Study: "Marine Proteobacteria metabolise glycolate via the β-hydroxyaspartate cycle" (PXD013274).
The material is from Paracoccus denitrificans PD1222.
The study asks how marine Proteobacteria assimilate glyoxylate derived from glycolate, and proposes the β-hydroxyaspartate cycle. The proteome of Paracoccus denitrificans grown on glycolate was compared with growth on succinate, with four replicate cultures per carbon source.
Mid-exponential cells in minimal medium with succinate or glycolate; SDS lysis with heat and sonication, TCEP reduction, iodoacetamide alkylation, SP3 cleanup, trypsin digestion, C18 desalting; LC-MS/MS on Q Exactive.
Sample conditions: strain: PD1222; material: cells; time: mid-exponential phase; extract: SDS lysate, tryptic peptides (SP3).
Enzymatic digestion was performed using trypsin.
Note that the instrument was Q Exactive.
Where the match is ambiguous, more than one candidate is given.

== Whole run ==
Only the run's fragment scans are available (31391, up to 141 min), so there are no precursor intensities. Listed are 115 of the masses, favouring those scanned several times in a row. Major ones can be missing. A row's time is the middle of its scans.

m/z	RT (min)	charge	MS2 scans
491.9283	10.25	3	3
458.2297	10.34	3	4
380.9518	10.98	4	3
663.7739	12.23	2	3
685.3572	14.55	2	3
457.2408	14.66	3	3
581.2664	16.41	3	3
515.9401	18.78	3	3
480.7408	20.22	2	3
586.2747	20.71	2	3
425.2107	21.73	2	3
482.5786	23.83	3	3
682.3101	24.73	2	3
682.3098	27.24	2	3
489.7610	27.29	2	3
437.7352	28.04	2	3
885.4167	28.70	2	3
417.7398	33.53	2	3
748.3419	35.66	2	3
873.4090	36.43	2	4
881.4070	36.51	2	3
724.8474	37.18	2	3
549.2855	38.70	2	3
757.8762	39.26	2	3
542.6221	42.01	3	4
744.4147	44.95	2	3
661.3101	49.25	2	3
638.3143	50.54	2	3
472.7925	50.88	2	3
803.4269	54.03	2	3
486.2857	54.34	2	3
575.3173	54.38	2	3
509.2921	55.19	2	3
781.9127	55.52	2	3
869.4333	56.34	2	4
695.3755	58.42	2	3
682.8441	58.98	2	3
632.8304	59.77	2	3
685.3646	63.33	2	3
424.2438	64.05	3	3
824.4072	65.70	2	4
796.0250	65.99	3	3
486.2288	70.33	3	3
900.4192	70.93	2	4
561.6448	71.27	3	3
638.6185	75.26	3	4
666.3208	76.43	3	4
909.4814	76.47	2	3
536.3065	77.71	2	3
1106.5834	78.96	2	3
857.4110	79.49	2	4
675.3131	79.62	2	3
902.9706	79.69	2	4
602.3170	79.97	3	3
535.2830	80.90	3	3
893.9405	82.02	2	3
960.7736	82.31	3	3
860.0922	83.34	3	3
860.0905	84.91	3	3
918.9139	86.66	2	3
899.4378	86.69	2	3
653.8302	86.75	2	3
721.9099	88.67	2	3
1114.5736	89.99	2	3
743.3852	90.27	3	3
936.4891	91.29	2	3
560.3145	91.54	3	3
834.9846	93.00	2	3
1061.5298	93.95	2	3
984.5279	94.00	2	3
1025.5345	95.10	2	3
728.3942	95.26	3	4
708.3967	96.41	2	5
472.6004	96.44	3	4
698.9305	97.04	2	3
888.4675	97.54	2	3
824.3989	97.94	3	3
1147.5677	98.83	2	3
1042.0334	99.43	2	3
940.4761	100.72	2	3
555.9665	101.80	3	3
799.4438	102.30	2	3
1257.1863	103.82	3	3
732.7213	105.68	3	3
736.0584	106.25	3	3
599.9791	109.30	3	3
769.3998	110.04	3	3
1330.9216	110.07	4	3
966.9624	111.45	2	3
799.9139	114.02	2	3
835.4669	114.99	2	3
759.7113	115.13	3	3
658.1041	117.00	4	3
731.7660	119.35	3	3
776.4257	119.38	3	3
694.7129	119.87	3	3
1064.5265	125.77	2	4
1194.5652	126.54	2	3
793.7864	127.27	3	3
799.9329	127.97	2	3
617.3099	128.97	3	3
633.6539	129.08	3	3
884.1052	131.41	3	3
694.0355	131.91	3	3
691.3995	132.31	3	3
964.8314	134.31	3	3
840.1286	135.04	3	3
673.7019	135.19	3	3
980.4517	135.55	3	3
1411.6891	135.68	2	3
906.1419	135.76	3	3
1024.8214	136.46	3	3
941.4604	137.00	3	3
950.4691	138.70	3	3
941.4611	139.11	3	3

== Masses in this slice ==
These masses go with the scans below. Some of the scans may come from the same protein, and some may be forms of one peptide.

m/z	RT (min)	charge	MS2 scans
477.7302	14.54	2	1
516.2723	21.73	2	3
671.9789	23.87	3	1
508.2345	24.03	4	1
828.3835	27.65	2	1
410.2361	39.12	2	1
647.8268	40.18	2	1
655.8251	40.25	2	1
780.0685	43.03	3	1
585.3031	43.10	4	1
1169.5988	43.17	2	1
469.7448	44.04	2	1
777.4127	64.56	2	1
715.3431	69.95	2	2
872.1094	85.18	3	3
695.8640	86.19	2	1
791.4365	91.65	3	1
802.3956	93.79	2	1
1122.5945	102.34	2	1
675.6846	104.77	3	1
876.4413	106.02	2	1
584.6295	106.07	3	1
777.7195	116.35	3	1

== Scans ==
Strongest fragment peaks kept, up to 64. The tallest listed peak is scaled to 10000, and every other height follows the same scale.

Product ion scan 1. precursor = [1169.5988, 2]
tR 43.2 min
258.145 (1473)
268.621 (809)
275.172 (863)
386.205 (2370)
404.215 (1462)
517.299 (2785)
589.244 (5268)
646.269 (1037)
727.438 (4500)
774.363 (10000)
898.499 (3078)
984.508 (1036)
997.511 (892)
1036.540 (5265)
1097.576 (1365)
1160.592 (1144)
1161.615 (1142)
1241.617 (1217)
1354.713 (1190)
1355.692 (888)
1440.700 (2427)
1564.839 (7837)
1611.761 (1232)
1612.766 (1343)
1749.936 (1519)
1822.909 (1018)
Explained peaks: y2-NH3 at 258.145, y2 at 275.172, y3-H2O at 386.205, y3 at 404.215, y4 at 517.299, b5 at 589.244, b6 at 646.269, y6 at 727.438, b7 at 774.363, y8 at 898.499, b9 at 984.508, y18 2+ at 997.511, b10 at 1097.576, p-H2O 2+ at 1160.592, y11 at 1241.617, y12 at 1354.713, b13 at 1440.700, y14 at 1564.839, b15 at 1611.761, b15 isotope at 1612.766, y16 at 1749.936
Ranked matches:
#1 KTDEDGKPILNNDGNPILEQK (99%)

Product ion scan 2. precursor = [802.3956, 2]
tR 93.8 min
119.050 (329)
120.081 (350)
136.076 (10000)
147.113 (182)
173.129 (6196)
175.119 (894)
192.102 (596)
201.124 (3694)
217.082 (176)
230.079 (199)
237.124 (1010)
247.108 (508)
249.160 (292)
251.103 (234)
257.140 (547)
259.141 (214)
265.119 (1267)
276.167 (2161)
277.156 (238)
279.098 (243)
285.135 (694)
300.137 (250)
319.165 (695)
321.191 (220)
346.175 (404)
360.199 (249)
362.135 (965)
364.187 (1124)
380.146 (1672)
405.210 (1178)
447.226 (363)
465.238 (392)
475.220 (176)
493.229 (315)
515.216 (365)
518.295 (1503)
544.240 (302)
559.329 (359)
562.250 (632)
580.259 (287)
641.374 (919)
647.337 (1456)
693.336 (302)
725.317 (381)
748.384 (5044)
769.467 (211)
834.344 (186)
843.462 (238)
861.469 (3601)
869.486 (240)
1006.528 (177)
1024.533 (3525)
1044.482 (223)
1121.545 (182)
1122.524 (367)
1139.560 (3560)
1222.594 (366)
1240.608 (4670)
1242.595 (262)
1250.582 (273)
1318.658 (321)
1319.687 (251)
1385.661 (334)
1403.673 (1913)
Explained peaks: immonium Y at 136.076, a2 at 173.129, y1 at 175.119, b2 at 201.124, internal TD at 217.082, internal YT-CO at 237.124, internal YT-H2O at 247.108, internal LY-CO at 249.160, internal DY-CO at 251.103, y2-NH3 at 259.141, internal YT at 265.119, y2 at 276.167, internal LY at 277.156, internal DY at 279.098, b3-H2O at 346.175, internal YTD-H2O at 362.135, b3 at 364.187, internal YTD at 380.146, y3 at 405.210, b4-H2O at 447.226, b4 at 465.238, internal LYTD at 493.229, y4 at 518.295, b5-H2O at 562.250, b5 at 580.259, y5 at 647.337, y11-H2O 2+ at 693.336, b6-H2O at 725.317, y6 at 748.384, y7-H2O at 843.462, y7 at 861.469, y8-H2O at 1006.528, y8 at 1024.533, y9-H2O at 1121.545, y9-NH3 at 1122.524, y9 at 1139.560, y10-H2O at 1222.594, y10 at 1240.608, y11-H2O at 1385.661, y11 at 1403.673
Ranked matches:
#1 SLYTDYLTEIETR (99%)

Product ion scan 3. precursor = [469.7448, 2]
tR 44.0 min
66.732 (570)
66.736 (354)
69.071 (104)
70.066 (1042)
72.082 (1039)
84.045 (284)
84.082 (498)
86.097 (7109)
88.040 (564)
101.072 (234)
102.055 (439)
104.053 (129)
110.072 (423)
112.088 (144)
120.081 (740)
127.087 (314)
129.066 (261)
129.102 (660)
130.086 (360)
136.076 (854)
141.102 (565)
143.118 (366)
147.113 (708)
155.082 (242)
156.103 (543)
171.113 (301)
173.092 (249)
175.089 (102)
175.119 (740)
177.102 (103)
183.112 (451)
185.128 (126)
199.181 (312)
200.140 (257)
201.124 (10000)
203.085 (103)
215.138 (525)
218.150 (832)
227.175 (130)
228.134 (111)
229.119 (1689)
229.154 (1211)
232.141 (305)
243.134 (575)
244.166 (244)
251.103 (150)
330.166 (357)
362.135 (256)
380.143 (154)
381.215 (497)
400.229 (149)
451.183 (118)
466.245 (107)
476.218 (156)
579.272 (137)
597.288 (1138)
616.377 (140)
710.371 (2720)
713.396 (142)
Explained peaks: immonium E-H2O at 84.045, immonium K-NH3 at 84.082, immonium L/I at 86.097, a1 at 88.040, immonium E at 102.055, y1-H2O at 129.102, y1-NH3 at 130.086, immonium Y at 136.076, y1 at 147.113, internal IL-CO at 199.181, y2-H2O at 200.140, a2 at 201.124, internal LE-CO at 215.138, y2 at 218.150, internal IL at 227.175, b2 at 229.119, internal LE at 243.134, internal SY at 251.103, internal LES at 330.166, internal ESY-H2O at 362.135, internal ESY at 380.143, y3 at 381.215, internal ESYA at 451.183, y5-H2O at 579.272, y5 at 597.288, y6 at 710.371
Ranked matches:
#1 DILESYAK (99%)

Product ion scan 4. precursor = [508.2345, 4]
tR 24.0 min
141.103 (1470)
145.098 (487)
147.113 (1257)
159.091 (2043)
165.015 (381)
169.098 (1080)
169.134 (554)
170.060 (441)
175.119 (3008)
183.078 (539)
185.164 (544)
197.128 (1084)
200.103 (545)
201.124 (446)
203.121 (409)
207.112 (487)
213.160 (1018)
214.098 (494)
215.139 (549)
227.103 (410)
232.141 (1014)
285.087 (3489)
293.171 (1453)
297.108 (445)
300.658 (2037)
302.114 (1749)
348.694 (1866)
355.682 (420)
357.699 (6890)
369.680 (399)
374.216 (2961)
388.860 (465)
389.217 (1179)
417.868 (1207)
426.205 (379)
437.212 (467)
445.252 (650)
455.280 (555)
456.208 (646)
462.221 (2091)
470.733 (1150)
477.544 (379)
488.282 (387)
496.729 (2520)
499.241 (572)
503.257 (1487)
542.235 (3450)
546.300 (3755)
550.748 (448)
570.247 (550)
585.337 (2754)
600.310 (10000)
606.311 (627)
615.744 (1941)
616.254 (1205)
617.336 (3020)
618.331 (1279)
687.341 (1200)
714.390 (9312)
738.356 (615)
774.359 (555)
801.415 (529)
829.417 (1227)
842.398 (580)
Explained peaks: y1 at 175.119, y5 2+ at 300.658, b6 2+ at 369.680, y3 at 374.216, internal ELHG at 437.212, b8 2+ at 462.221, b12 3+ at 477.544, y4 at 503.257, b9 2+ at 542.235, y5 at 600.310, y6 at 687.341, b6 at 738.356
Ranked matches:
#1 SDRELHGQC[+57.0215]M[+15.9949]ISPEAQR (99%)
Another precursor seems to contribute: WDPATAQAR, charge 2, m/z 508.25; its peaks: b2 at 302.114, y4 at 445.252, y5 at 546.300, y6 at 617.336, y7 at 714.390, y8 at 829.417

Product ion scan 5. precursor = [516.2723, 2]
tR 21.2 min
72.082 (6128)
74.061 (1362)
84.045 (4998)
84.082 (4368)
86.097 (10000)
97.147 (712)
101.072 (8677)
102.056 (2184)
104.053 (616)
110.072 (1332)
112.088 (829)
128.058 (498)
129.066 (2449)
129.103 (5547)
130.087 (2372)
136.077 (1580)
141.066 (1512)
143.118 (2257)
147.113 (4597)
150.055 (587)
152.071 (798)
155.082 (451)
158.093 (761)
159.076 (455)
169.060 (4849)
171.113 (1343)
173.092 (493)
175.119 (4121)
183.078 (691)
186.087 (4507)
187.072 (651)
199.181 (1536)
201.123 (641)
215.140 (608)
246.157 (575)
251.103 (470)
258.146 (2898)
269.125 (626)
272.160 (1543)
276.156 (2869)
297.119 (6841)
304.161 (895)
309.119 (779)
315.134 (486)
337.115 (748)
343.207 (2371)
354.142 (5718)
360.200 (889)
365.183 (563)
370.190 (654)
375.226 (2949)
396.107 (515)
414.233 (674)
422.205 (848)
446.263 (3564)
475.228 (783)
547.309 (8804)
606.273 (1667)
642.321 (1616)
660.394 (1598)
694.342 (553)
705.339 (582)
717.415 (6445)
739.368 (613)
Explained peaks: immonium V at 72.082, immonium T at 74.061, immonium E-H2O at 84.045, immonium K-NH3 at 84.082, immonium L/I at 86.097, immonium Q at 101.072, a1 at 102.056, y1-H2O at 129.103, y1-NH3 at 130.087, internal GL-CO at 143.118, y1 at 147.113, internal TA-H2O at 155.082, internal GQ-CO at 158.093, a2 at 159.076, b2-H2O at 169.060, internal GL at 171.113, internal TA at 173.092, internal GQ at 186.087, b2 at 187.072, internal LT at 215.140, y2-H2O at 258.146, internal GLT at 272.160, y2 at 276.156, b3-H2O at 297.119, b3 at 315.134, b4-H2O at 354.142, y3 at 375.226, y8-H2O 2+ at 414.233, y4 at 446.263, y5 at 547.309, y6 at 660.394, y7 at 717.415, b8-NH3 at 739.368
Ranked matches:
#1 EGQGLTAVEK (99%)

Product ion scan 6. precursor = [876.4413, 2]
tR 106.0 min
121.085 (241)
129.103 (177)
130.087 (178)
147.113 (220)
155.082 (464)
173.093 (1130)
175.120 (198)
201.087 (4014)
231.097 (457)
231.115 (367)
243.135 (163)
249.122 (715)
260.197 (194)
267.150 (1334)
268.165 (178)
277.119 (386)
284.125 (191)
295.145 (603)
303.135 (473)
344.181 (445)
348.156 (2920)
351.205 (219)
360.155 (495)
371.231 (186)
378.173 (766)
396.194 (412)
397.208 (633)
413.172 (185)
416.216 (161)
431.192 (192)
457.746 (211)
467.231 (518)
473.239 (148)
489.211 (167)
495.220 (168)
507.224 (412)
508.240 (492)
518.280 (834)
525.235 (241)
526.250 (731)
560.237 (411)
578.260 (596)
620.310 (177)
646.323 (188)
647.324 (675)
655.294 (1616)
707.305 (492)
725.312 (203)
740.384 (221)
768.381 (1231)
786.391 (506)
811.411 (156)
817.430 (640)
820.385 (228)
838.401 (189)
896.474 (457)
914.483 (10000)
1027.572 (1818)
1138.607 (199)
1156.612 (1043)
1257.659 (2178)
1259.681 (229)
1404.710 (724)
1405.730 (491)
Explained peaks: y1-H2O at 129.103, y1-NH3 at 130.087, y1 at 147.113, internal PG at 155.082, a2 at 173.093, b2 at 201.087, internal TE at 231.097, internal FT-H2O at 231.115, internal EL at 243.135, internal FT at 249.122, y2 at 260.197, internal FF-CO at 267.150, internal LPG at 268.165, internal EF at 277.119, internal FF at 295.145, internal TEL at 344.181, b3 at 348.156, y3-H2O at 371.231, internal FFT at 396.194, internal ELPG at 397.208, y8 2+ at 457.746, a4 at 467.231, b4 at 495.220, y4 at 518.280, internal EFFT at 525.235, internal PGIEE at 526.250, b5-H2O at 578.260, y5 at 647.324, internal PGIEEE at 655.294, b6-H2O at 707.305, b6 at 725.312, y7 at 817.430, b7-H2O at 820.385, b7 at 838.401, y8-H2O at 896.474, y8 at 914.483, y9 at 1027.572, y10-H2O at 1138.607, y10 at 1156.612, y11 at 1257.659
Ranked matches:
#1 AEFFTELPGIEEEIK (99%)

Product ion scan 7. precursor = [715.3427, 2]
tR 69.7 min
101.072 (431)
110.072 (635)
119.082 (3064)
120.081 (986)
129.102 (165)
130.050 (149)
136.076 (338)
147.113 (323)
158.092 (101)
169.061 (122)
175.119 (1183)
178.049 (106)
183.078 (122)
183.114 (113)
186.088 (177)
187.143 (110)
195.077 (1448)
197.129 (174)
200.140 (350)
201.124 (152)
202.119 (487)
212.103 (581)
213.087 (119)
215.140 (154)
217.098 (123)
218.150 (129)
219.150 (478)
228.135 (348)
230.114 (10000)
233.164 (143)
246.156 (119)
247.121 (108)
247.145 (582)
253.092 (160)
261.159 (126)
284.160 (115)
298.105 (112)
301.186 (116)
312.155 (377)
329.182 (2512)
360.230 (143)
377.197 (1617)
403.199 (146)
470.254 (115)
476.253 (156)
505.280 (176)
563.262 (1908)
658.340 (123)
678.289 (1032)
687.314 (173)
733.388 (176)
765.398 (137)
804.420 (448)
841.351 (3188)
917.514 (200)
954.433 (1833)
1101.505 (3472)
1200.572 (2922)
Explained peaks: immonium Q at 101.072, immonium F at 120.081, immonium Y at 136.076, y1-NH3 at 158.092, y1 at 175.119, internal QV-CO at 200.140, a2 at 202.119, b2-H2O at 212.103, b2-NH3 at 213.087, internal VF-CO at 219.150, internal QV at 228.135, b2 at 230.114, internal FL-CO at 233.164, y2 at 246.156, internal VF at 247.145, internal FL at 261.159, a3 at 301.186, b3-NH3 at 312.155, b3 at 329.182, internal VFL at 360.230, y3 at 377.197, b4 at 476.253, y5 at 563.262, y6 at 678.289, y7 at 841.351, y8 at 954.433, y9 at 1101.505, y10 at 1200.572
Ranked matches:
#1 TQVFLYDADMAR (99%)

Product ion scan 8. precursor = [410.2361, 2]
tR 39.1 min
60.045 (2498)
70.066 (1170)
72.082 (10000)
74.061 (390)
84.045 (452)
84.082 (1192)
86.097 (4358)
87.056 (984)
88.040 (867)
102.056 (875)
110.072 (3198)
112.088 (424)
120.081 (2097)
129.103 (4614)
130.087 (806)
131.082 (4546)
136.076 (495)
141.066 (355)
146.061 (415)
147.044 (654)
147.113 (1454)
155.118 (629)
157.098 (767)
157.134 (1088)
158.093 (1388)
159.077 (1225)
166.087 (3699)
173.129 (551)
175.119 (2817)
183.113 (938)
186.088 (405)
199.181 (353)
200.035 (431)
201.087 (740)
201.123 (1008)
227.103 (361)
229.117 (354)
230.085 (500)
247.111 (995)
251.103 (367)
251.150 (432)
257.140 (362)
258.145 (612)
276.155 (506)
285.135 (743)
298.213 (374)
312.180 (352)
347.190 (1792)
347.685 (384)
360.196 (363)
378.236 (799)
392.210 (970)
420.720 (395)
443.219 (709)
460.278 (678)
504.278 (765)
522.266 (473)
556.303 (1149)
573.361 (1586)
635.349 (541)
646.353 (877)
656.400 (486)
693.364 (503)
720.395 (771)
Explained peaks: immonium V at 72.082, immonium E-H2O at 84.045, immonium K-NH3 at 84.082, immonium L/I at 86.097, immonium E at 102.056, y1-H2O at 129.103, y1-NH3 at 130.087, y1 at 147.113, b2-CH4SO at 183.113, b2 at 247.111, y2-H2O at 258.145, y2 at 276.155, internal LIA at 298.213, y3 at 347.190, b3 at 360.196, p-CH4SO 2+ at 378.236, y4 at 460.278, y5 at 573.361, y6-CH4SO at 656.400, y6 at 720.395
Ranked matches:
#1 VM[+15.9949]LIAEK (99%)

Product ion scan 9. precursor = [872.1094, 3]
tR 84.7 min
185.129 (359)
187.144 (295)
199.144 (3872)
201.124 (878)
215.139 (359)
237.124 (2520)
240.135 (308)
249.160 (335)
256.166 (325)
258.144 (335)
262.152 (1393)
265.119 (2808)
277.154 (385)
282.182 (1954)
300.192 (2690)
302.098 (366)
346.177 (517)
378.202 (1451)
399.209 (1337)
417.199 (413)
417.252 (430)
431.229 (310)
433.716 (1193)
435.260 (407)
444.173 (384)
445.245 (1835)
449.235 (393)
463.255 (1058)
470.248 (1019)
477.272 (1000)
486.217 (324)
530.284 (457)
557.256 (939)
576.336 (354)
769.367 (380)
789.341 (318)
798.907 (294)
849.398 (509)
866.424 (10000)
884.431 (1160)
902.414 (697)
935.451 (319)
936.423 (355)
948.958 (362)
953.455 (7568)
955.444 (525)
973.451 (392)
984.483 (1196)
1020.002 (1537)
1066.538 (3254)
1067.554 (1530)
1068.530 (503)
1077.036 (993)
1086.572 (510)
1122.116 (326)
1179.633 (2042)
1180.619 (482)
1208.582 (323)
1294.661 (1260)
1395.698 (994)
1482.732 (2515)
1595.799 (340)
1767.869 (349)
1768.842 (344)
Explained peaks: internal IA at 185.129, b2 at 199.144, internal VT at 201.124, internal TY-CO at 237.124, internal YI-CO at 249.160, internal IAA at 256.166, y2 at 262.152, internal TY at 265.119, internal YI at 277.154, b3-H2O at 282.182, b3 at 300.192, internal EGD at 302.098, internal TYI at 378.202, y3 at 399.209, internal DIST at 417.199, y8 2+ at 433.716, a4 at 435.260, b4-H2O at 445.245, b4 at 463.255, y4 at 470.248, internal VTYI at 477.272, b5 at 576.336, y7 at 769.367, y8-NH3 at 849.398, y8 at 866.424, y17 2+ at 884.431, y9-H2O at 935.451, y9-NH3 at 936.423, y18 2+ at 948.958, y9 at 953.455, y19 2+ at 984.483, y20 2+ at 1020.002, y10 at 1066.538, y11 at 1179.633, y23 2+ at 1208.582, y12 at 1294.661, y13 at 1395.698, y14 at 1482.732, y15 at 1595.799, y17 at 1767.869
Ranked matches:
#1 VVTYIAAEGDISTDLLSPGNQAHSR (99%)

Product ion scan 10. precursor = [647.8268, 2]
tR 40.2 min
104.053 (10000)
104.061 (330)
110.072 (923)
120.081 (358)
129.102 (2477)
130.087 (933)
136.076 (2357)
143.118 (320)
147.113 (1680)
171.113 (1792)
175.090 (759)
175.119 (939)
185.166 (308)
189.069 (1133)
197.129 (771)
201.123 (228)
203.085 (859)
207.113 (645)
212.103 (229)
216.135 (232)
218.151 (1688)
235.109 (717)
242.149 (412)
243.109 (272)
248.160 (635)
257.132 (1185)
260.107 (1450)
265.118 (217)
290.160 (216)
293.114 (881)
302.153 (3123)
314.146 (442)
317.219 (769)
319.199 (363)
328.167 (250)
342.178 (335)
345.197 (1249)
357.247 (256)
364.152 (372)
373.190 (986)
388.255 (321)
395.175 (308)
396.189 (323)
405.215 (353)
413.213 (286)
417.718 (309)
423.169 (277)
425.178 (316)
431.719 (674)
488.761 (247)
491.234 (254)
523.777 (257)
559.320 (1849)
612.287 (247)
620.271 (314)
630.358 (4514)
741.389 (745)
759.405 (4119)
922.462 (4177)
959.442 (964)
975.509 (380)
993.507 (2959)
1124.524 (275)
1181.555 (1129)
Explained peaks: immonium M at 104.053, y1-H2O at 129.102, y1-NH3 at 130.087, immonium Y at 136.076, a2 at 143.118, y1 at 147.113, b2 at 171.113, internal MA-CO at 175.090, internal GM at 189.069, y2-NH3 at 201.123, internal MA at 203.085, internal AY-CO at 207.113, y2 at 218.151, internal AY at 235.109, internal AVA at 242.149, internal AGN at 243.109, internal GMA at 260.107, internal YE-CO at 265.118, internal YE at 293.114, b3 at 302.153, internal AGNA at 314.146, y3 at 317.219, internal GNAV at 342.178, a4 at 345.197, internal AYE at 364.152, b4 at 373.190, y4 at 388.255, internal GMAY at 423.169, y6 at 559.320, y7 at 630.358, y8-H2O at 741.389, y8 at 759.405, y9 at 922.462, y10 at 993.507, y11 at 1124.524, y12 at 1181.555
Ranked matches:
#1 LGMAYEAGNAVAK (99%)

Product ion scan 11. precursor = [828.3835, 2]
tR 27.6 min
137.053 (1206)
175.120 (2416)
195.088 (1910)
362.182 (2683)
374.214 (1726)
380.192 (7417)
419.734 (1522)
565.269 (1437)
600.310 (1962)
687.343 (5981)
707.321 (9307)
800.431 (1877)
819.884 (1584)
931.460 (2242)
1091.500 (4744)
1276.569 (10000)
Relative to scan 4, this peptide measures about 374.16 Da lighter. Shared peaks include that scan's y1, y3, y5 and y6.
Explained peaks: y1 at 175.120, internal HG at 195.088, b3-H2O at 362.182, y3 at 374.214, b3 at 380.192, b5 at 565.269, y5 at 600.310, y6 at 687.343, y12 2+ at 707.321, y7 at 800.431, p-NH3 2+ at 819.884, y8 at 931.460, y9 at 1091.500, y11 at 1276.569
Ranked matches:
#1 ELHGQC[+57.0215]MISPEAQR (99%)

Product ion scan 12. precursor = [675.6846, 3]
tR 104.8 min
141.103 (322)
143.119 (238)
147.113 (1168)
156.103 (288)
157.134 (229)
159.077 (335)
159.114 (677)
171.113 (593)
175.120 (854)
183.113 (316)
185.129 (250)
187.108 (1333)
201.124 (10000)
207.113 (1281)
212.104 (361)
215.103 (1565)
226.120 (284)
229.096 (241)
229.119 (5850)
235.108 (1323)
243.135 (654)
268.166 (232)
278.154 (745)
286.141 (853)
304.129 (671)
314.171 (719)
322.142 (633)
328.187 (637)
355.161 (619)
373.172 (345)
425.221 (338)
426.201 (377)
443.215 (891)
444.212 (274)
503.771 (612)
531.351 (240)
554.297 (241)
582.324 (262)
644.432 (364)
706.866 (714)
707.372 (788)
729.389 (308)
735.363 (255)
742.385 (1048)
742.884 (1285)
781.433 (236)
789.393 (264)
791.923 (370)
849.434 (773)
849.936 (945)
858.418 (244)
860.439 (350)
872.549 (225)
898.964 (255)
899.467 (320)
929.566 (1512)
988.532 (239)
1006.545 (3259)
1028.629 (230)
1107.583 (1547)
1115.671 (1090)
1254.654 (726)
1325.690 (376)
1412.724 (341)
Explained peaks: internal VA-CO at 143.119, y1 at 147.113, internal AS at 159.077, internal VA at 171.113, internal VD-CO at 187.108, a2 at 201.124, internal VD at 215.103, internal PQ at 226.120, b2 at 229.119, y2 at 278.154, internal DVA at 286.141, internal VDV at 314.171, b3 at 328.187, internal DVAS at 373.172, y3 at 425.221, b4 at 443.215, y8 2+ at 503.771, y9 2+ at 554.297, internal PQKVE at 582.324, y12 2+ at 706.866, y12 2+ isotope at 707.372, internal PQKVEF at 729.389, y13 2+ at 742.385, y13 2+ isotope at 742.884, y6 at 781.433, y14 2+ at 791.923, y15 2+ at 849.434, y15 2+ isotope at 849.936, y16 2+ at 898.964, y16 2+ isotope at 899.467, y8-H2O at 988.532, y8 at 1006.545, y9 at 1107.583, y10 at 1254.654, y11 at 1325.690, y12 at 1412.724
Ranked matches:
#1 DLVDVASAFTPQKVEFMK (99%)

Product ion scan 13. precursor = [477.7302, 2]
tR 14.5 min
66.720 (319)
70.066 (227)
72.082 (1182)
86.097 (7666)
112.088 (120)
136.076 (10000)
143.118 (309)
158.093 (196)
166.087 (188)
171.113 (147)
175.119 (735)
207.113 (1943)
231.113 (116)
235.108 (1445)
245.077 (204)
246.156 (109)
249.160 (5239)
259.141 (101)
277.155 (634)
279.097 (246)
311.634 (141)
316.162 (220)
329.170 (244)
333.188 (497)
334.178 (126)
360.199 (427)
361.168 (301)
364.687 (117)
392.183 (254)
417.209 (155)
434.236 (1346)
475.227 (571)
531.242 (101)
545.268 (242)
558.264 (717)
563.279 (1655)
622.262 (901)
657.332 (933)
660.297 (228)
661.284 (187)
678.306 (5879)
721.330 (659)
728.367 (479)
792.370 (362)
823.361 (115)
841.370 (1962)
Explained peaks: immonium L/I at 86.097, immonium R-NH3 at 112.088, immonium Y at 136.076, y1-NH3 at 158.093, y1 at 175.119, internal DE at 245.077, a2 at 249.160, b2 at 277.155, internal YD at 279.097, y3-NH3 at 316.162, y3 at 333.188, b3 at 392.183, y4-NH3 at 417.209, y4 at 434.236, y5-H2O at 545.268, y5 at 563.279, y6-H2O at 660.297, b6-H2O at 661.284, y6 at 678.306, y7-H2O at 823.361, y7 at 841.370
Ranked matches:
#1 LYDETGTR (99%)
Another precursor seems to contribute: YAVM[+15.9949]DNAR, charge 2, m/z 478.22; its peaks: b2 at 235.108, y2 at 246.156, b3 at 334.178, y3 at 360.199, y4 at 475.227, y5 at 622.262, y6 at 721.330, y7 at 792.370

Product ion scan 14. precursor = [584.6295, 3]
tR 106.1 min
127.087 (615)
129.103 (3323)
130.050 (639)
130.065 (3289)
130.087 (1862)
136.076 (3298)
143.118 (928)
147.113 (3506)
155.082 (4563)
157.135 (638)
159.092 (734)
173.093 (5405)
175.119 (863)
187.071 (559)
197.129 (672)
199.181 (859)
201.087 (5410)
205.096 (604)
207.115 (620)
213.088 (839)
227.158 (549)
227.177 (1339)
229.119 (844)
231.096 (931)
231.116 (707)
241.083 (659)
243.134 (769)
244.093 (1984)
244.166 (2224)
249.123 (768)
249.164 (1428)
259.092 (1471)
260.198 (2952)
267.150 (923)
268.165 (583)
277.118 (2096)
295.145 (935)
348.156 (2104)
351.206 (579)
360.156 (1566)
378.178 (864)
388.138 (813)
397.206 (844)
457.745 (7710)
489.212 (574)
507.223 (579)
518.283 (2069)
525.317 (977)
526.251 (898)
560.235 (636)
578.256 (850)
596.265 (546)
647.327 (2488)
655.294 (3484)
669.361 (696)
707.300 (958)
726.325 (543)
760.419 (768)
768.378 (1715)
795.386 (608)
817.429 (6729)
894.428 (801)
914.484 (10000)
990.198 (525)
Same neutral mass as scan 6, at another charge and at about the same time. Recurring here: that scan's b3, y1, y2, y4, y5, y7, y8 and y8 2+.
Explained peaks: internal PG-CO at 127.087, y1-H2O at 129.103, y1-NH3 at 130.087, y1 at 147.113, internal PG at 155.082, a2 at 173.093, b2 at 201.087, internal TE-H2O at 213.088, internal TE at 231.096, internal EE-H2O at 241.083, internal EL at 243.134, internal FT at 249.123, internal EE at 259.092, y2 at 260.198, internal FF-CO at 267.150, internal LPG at 268.165, internal EF at 277.118, internal FF at 295.145, b3 at 348.156, internal EEE at 388.138, internal ELPG at 397.206, y8 2+ at 457.745, y4 at 518.283, internal PGIEE at 526.251, b5-H2O at 578.256, y5 at 647.327, internal PGIEEE at 655.294, b6-H2O at 707.300, y7 at 817.429, y8 at 914.484
Ranked matches:
#1 AEFFTELPGIEEEIK (99%)

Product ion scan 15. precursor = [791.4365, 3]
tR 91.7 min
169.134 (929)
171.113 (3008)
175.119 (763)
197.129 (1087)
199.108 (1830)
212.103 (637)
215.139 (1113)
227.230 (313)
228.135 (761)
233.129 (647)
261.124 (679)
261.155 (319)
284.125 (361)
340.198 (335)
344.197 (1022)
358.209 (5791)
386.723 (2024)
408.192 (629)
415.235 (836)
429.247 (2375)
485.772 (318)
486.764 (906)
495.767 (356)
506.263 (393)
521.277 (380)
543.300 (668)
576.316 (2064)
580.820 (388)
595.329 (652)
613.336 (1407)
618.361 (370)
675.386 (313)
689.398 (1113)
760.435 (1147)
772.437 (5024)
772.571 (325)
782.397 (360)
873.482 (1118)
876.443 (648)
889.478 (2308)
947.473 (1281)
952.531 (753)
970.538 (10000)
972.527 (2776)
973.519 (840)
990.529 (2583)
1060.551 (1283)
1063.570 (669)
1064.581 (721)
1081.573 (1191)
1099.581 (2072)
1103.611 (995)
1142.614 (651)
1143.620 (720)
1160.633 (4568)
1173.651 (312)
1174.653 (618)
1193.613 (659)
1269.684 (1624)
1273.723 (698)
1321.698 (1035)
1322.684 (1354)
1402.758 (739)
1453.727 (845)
Explained peaks: internal PV-CO at 169.134, internal LG at 171.113, internal PV at 197.129, internal PT at 199.108, internal PN at 212.103, internal TL at 215.139, y2 at 261.155, y3-H2O at 340.198, internal PVF at 344.197, y3 at 358.209, y7 2+ at 386.723, internal PVFA at 415.235, y4 at 429.247, y9 2+ at 485.772, b9-H2O 2+ at 486.764, b9 2+ at 495.767, b10-H2O 2+ at 543.300, y5 at 576.316, b11 2+ at 580.820, internal PTPVFA at 613.336, b5 at 618.361, y6 at 675.386, b6 at 689.398, b7 at 760.435, y7 at 772.437, y8 at 873.482, b8 at 889.478, y9-H2O at 952.531, y9 at 970.538, b18 2+ at 972.527, b9 at 990.529, y10-H2O at 1081.573, y10 at 1099.581, b10 at 1103.611, b11-H2O at 1142.614, b11-H2O isotope at 1143.620, b11 at 1160.633, y12 at 1269.684, b12 at 1273.723, b13 at 1402.758
Ranked matches:
#1 KLQTFAAETLGIEPTPVFAPNK (99%)

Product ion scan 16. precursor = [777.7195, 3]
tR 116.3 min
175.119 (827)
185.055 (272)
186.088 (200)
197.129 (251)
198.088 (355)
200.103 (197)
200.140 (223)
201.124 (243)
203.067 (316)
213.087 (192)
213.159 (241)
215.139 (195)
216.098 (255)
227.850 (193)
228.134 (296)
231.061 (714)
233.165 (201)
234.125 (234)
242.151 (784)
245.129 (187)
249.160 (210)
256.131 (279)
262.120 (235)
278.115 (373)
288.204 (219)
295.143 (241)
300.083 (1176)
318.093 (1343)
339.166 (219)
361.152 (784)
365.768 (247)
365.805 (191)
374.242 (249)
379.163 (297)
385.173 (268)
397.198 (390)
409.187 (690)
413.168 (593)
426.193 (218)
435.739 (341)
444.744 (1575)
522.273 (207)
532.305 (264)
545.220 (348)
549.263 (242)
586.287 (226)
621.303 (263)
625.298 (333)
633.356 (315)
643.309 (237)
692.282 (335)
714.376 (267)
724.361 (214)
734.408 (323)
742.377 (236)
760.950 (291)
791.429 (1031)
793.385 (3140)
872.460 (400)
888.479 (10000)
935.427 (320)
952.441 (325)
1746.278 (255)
Explained peaks: internal TL-H2O at 197.129, internal NT-H2O at 198.088, internal AAG at 200.103, internal LN-CO at 200.140, internal SL at 201.124, a2 at 203.067, internal TL at 215.139, internal NT at 216.098, internal LN at 228.134, b2 at 231.061, internal NF-CO at 234.125, internal PGT at 256.131, internal NF at 262.120, internal YN at 278.115, internal FF at 295.143, b3-H2O at 300.083, b3 at 318.093, internal YNT-H2O at 361.152, y4 at 374.242, internal YNT at 379.163, internal NFF at 409.187, b4-H2O at 413.168, y10-H2O 2+ at 435.739, y10 2+ at 444.744, internal LNFF at 522.273, y6 at 532.305, b5 at 545.220, y7 at 633.356, b6 at 692.282, y8 at 734.408, y9 at 791.429, y10 at 888.479, b8 at 952.441
Ranked matches:
#1 DDSLNFFIYNTLPGTTSAAGVK (99%)

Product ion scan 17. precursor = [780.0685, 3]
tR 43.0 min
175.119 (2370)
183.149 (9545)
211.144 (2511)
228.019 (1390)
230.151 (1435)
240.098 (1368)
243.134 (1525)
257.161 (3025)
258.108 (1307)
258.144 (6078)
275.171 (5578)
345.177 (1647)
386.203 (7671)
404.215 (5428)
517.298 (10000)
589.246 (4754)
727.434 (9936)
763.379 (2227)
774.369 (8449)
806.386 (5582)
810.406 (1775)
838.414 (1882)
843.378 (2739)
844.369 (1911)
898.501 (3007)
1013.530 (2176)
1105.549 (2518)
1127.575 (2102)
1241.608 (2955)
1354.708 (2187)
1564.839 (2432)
Same neutral mass as scan 1, in a different charge state and at about the same time. Recurring here: scan 1's y2, y3, y4, y6, y8, y11, y12 and y14.
Explained peaks: internal PI-CO at 183.149, internal PI at 211.144, b2 at 230.151, internal EQ-H2O at 240.098, internal LE at 243.134, y2-H2O at 257.161, internal EQ at 258.108, y2-NH3 at 258.144, y2 at 275.171, b3 at 345.177, y3-H2O at 386.203, y3 at 404.215, y4 at 517.298, b5 at 589.246, y6 at 727.434, b7 at 774.369, b15 2+ at 806.386, y8 at 898.501, y9 at 1013.530, y20 2+ at 1105.549, y10 at 1127.575, y11 at 1241.608, y12 at 1354.708, y14 at 1564.839
Ranked matches:
#1 KTDEDGKPILNNDGNPILEQK (99%)

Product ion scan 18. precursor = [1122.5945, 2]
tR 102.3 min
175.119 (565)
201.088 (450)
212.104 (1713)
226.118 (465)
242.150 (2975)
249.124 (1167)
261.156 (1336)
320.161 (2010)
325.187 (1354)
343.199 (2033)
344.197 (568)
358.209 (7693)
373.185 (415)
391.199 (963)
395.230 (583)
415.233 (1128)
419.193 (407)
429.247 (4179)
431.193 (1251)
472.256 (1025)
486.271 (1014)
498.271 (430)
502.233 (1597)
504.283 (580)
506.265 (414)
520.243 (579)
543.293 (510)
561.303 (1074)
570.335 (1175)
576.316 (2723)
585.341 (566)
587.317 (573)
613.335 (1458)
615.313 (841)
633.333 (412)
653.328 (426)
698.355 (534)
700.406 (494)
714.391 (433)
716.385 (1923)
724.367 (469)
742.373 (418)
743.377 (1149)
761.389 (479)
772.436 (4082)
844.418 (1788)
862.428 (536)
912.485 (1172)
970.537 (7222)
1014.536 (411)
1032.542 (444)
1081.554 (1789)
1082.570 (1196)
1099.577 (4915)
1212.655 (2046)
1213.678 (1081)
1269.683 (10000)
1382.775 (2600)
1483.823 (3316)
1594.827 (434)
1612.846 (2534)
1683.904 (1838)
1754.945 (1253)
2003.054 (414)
Relative to scan 15, the neutral mass is about 128.11 Da lighter. Recurring here: scan 15's y2, y3, y4, y5, y7, y9, y10 and y12. Shifted by that mass: that scan's b9 to 862.428 (b8 here), b11 to 1032.542 (b10 here).
Explained peaks: internal AE at 201.088, internal PN at 212.104, b2 at 242.150, internal TF at 249.124, y2 at 261.156, internal TFA at 320.161, b3-H2O at 325.187, b3 at 343.199, internal PVF at 344.197, y3 at 358.209, internal TFAA at 391.199, internal PTPV at 395.230, internal PVFA at 415.233, internal FAAE at 419.193, y4 at 429.247, b4-H2O at 472.256, b5-H2O at 543.293, b5 at 561.303, y5 at 576.316, internal PTPVFA at 613.335, b6-NH3 at 615.313, b7-H2O at 743.377, b7 at 761.389, y7 at 772.436, b8-H2O at 844.418, b8 at 862.428, y9 at 970.537, b10-H2O at 1014.536, b10 at 1032.542, y10-H2O at 1081.554, y10-NH3 at 1082.570, y10 at 1099.577, y11 at 1212.655, y12 at 1269.683, y13 at 1382.775, y14 at 1483.823, y15-H2O at 1594.827, y15 at 1612.846, y16 at 1683.904, y17 at 1754.945, y19 at 2003.054
Ranked matches:
#1 LQTFAAETLGIEPTPVFAPNK (99%)

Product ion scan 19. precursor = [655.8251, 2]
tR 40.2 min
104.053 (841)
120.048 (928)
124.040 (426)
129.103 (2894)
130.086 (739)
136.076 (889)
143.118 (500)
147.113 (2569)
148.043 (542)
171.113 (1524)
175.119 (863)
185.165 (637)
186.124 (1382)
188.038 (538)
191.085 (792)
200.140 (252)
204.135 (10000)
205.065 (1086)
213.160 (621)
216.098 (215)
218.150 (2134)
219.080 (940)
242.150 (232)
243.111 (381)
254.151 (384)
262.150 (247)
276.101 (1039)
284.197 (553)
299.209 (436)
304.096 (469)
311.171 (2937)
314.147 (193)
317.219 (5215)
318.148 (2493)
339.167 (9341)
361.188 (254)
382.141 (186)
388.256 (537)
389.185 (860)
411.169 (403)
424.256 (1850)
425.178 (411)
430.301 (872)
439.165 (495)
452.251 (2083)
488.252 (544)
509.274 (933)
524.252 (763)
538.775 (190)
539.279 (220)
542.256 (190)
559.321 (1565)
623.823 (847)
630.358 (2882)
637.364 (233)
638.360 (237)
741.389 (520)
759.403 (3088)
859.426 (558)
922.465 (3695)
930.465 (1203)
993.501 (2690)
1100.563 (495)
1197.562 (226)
Relative to scan 10, the neutral mass is about 16.00 Da heavier. Recurring here: that scan's y2, y3, y4, y6, y7, y8, y9 and y10. Moved by the same mass: scan 10's b3 to 318.148, b4 to 389.185, y12 to 1197.562.
Explained peaks: immonium M at 104.053, y1-H2O at 129.103, y1-NH3 at 130.086, immonium Y at 136.076, a2 at 143.118, y1 at 147.113, b2 at 171.113, y2-H2O at 200.140, y2 at 218.150, internal AVA at 242.150, internal AGN at 243.111, b3-CH4SO at 254.151, internal GM[+15.9949]A at 276.101, y3-H2O at 299.209, internal AGNA at 314.147, y3 at 317.219, b3 at 318.148, internal M[+15.9949]AY at 382.141, y4 at 388.256, b4 at 389.185, internal GM[+15.9949]AY at 439.165, y10-H2O 2+ at 488.252, y6 at 559.321, p-CH4SO 2+ at 623.823, y7 at 630.358, y8-H2O at 741.389, y8 at 759.403, y9 at 922.465, y10 at 993.501, y12 at 1197.562
Ranked matches:
#1 LGM[+15.9949]AYEAGNAVAK (99%)

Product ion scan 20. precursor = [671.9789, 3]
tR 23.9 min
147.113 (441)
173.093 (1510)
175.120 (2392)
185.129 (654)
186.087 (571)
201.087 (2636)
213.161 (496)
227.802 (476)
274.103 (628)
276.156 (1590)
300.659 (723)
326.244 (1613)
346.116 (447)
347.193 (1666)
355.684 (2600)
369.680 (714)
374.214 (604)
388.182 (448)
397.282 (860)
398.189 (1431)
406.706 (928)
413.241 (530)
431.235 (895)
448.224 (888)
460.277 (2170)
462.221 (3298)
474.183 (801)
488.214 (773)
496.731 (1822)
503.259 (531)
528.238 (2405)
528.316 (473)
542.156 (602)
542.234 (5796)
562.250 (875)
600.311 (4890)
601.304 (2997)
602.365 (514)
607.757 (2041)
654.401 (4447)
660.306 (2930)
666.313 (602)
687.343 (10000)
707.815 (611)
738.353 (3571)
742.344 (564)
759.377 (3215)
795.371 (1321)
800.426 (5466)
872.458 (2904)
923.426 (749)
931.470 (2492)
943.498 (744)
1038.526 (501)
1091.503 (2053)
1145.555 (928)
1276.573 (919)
Relative to scan 4, the neutral mass is about 15.99 Da lighter. The peaks in common include scan 4's b8 2+, b9 2+, y1, y3, y4, y5, y5 2+ and y6.
Explained peaks: internal EA-CO at 173.093, y1 at 175.120, internal GQ at 186.087, internal EA at 201.087, y5 2+ at 300.659, internal GQC[+57.0215] at 346.116, b6 2+ at 369.680, y3 at 374.214, b7 2+ at 398.189, b8 2+ at 462.221, b4 at 488.214, y4 at 503.259, b9 2+ at 542.234, y5 at 600.311, b5 at 601.304, b10 2+ at 607.757, p-NH3 3+ at 666.313, y6 at 687.343, b12 2+ at 707.815, b6 at 738.353, b7 at 795.371, y7 at 800.426, b8 at 923.426, y8 at 931.470, y9 at 1091.503, y11 at 1276.573
Ranked matches:
#1 SDRELHGQC[+57.0215]MISPEAQR (99%)

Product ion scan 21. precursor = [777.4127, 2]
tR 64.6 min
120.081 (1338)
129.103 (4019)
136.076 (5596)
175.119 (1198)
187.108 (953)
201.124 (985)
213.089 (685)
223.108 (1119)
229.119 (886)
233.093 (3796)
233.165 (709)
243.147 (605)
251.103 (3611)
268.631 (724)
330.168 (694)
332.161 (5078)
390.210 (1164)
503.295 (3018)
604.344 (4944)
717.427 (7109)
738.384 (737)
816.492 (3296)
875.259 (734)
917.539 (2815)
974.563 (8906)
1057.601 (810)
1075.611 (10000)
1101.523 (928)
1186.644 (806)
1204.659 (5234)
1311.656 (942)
Explained peaks: immonium Y at 136.076, y1 at 175.119, internal SV at 187.108, internal TV at 201.124, a2 at 223.108, internal VE at 229.119, b2-H2O at 233.093, b2 at 251.103, internal VET at 330.168, b3-H2O at 332.161, y3 at 390.210, y4 at 503.295, y5 at 604.344, y6 at 717.427, y7 at 816.492, y8 at 917.539, y9 at 974.563, y10-H2O at 1057.601, y10 at 1075.611, y11-H2O at 1186.644, y11 at 1204.659
Ranked matches:
#1 YSVETGTVLTINTR (99%)

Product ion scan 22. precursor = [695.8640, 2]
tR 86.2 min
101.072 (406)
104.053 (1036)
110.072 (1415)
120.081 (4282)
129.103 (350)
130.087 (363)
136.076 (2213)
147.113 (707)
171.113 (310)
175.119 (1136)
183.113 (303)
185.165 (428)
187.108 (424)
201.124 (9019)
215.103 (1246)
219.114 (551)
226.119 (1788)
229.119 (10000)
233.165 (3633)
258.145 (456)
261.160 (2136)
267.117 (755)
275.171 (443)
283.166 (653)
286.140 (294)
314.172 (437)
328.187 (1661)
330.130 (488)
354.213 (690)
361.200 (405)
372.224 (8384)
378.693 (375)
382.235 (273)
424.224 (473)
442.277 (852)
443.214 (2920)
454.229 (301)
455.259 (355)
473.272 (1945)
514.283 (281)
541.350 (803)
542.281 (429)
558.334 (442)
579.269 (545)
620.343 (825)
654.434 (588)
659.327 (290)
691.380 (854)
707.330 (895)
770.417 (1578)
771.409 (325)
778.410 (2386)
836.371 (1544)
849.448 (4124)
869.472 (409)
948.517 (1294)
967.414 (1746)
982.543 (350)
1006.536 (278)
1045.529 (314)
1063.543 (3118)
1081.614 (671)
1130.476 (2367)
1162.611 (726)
Relative to scan 12, the neutral mass is about 634.32 Da lighter. Shared peaks include scan 12's b2, b3, b4 and y1. Moved by the same mass: scan 12's y8 to 372.224 (y3 here), y9 to 473.272 (y4 here), y10 to 620.343 (y5 here), y11 to 691.380 (y6 here), y12 to 778.410 (y7 here).
Explained peaks: immonium Q at 101.072, immonium F at 120.081, y1-H2O at 129.103, y1-NH3 at 130.087, y1 at 147.113, internal VA at 171.113, internal VD-CO at 187.108, a2 at 201.124, internal VD at 215.103, internal AF at 219.114, internal PQ at 226.119, b2 at 229.119, y2-NH3 at 258.145, y2 at 275.171, internal DVA at 286.140, internal VDV at 314.172, b3 at 328.187, y3-H2O at 354.213, y3 at 372.224, b4 at 443.214, y4-H2O at 455.259, y4 at 473.272, b5 at 542.281, y5 at 620.343, y6 at 691.380, y7 at 778.410, y8 at 849.448, y9 at 948.517, y10-H2O at 1045.529, y10 at 1063.543, y11 at 1162.611
Ranked matches:
#1 DLVDVASAFTPQK (99%)

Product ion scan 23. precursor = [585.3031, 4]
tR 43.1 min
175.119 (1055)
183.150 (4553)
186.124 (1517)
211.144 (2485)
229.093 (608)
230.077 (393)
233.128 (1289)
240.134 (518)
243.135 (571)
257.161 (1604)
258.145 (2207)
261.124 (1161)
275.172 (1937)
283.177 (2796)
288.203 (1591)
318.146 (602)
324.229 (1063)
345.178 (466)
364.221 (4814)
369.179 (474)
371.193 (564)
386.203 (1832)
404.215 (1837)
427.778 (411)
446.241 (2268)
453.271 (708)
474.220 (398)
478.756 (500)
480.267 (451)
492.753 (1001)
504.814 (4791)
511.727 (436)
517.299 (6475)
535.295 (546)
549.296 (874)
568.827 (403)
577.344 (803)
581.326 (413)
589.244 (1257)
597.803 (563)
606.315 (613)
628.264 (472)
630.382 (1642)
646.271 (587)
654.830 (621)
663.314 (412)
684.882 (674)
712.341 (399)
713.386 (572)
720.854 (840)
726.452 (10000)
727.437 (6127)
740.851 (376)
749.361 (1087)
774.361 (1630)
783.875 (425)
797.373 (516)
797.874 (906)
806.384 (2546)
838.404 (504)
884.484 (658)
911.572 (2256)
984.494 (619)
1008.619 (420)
The same neutral mass as scan 1, in a different charge state and at about the same time. Shared peaks include scan 1's b5, b6, b7, b9, y2, y3, y4 and y6.
Explained peaks: internal PI-CO at 183.150, internal GK at 186.124, internal PI at 211.144, internal NN at 229.093, internal ND at 230.077, internal LE at 243.135, y2-H2O at 257.161, y2-NH3 at 258.145, y2 at 275.172, internal GKP at 283.177, internal PIL at 324.229, b3 at 345.178, y6 2+ at 364.221, internal LEQ at 371.193, y3-H2O at 386.203, y3 at 404.215, internal PILE at 453.271, b4 at 474.220, b9 2+ at 492.753, y4 at 517.299, b10 2+ at 549.296, internal PILEQ at 581.326, b5 at 589.244, b11-NH3 2+ at 597.803, b11 2+ at 606.315, b6-H2O at 628.264, y5 at 630.382, b6 at 646.271, b12-NH3 2+ at 654.830, b13-NH3 2+ at 712.341, b13 2+ at 720.854, y6 at 727.437, b14-NH3 2+ at 740.851, b14 2+ at 749.361, b7 at 774.361, b15-H2O 2+ at 797.373, b15-NH3 2+ at 797.874, b15 2+ at 806.384, b9 at 984.494
Ranked matches:
#1 KTDEDGKPILNNDGNPILEQK (99%)

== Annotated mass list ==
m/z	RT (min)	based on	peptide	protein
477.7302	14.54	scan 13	LYDETGTR	Aconitase (A1BAT6)
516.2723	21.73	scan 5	EGQGLTAVEK	Aconitase (A1BAT6)
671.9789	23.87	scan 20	SDRELHGQC[+57.0215]MISPEAQR	Aconitase (A1BAT6)
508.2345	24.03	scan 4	SDRELHGQC[+57.0215]M[+15.9949]ISPEAQR	Aconitase (A1BAT6)
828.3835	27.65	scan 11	ELHGQC[+57.0215]MISPEAQR	Aconitase (A1BAT6)
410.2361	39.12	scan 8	VM[+15.9949]LIAEK	Aconitase (A1BAT6)
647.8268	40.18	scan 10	LGMAYEAGNAVAK	Aconitase (A1BAT6)
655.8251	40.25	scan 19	LGM[+15.9949]AYEAGNAVAK	Aconitase (A1BAT6)
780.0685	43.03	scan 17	KTDEDGKPILNNDGNPILEQK	Aconitase (A1BAT6)
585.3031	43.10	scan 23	KTDEDGKPILNNDGNPILEQK	Aconitase (A1BAT6)
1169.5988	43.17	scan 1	KTDEDGKPILNNDGNPILEQK	Aconitase (A1BAT6)
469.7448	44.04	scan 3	DILESYAK	Aconitase (A1BAT6)
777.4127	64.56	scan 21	YSVETGTVLTINTR	Aconitase (A1BAT6)
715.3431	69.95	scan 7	TQVFLYDADMAR	Aconitase (A1BAT6)
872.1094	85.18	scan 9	VVTYIAAEGDISTDLLSPGNQAHSR	Aconitase (A1BAT6)
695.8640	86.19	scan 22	DLVDVASAFTPQK	Aconitase (A1BAT6)
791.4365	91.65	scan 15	KLQTFAAETLGIEPTPVFAPNK	Aconitase (A1BAT6)
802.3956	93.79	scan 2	SLYTDYLTEIETR	Aconitase (A1BAT6)
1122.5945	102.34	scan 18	LQTFAAETLGIEPTPVFAPNK	Aconitase (A1BAT6)
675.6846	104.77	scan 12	DLVDVASAFTPQKVEFMK	Aconitase (A1BAT6)
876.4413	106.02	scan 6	AEFFTELPGIEEEIK	Aconitase (A1BAT6)
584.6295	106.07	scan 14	AEFFTELPGIEEEIK	Aconitase (A1BAT6)
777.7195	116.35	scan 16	DDSLNFFIYNTLPGTTSAAGVK	Aconitase (A1BAT6)

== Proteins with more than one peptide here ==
- Scans 1, 2, 3, 4, 5, 6, 7, 8, 9, 10, 11, 12, 13, 14, 15, 16, 17, 18, 19, 20, 21, 22 and 23: 18 peptides of Aconitase (Pden_4567, A1BAT6). These scans cover residues 2-14, 46-67, 126-215, 229-235, 302-336, 340-365, 377-398 and 403-412 of its 930 residues.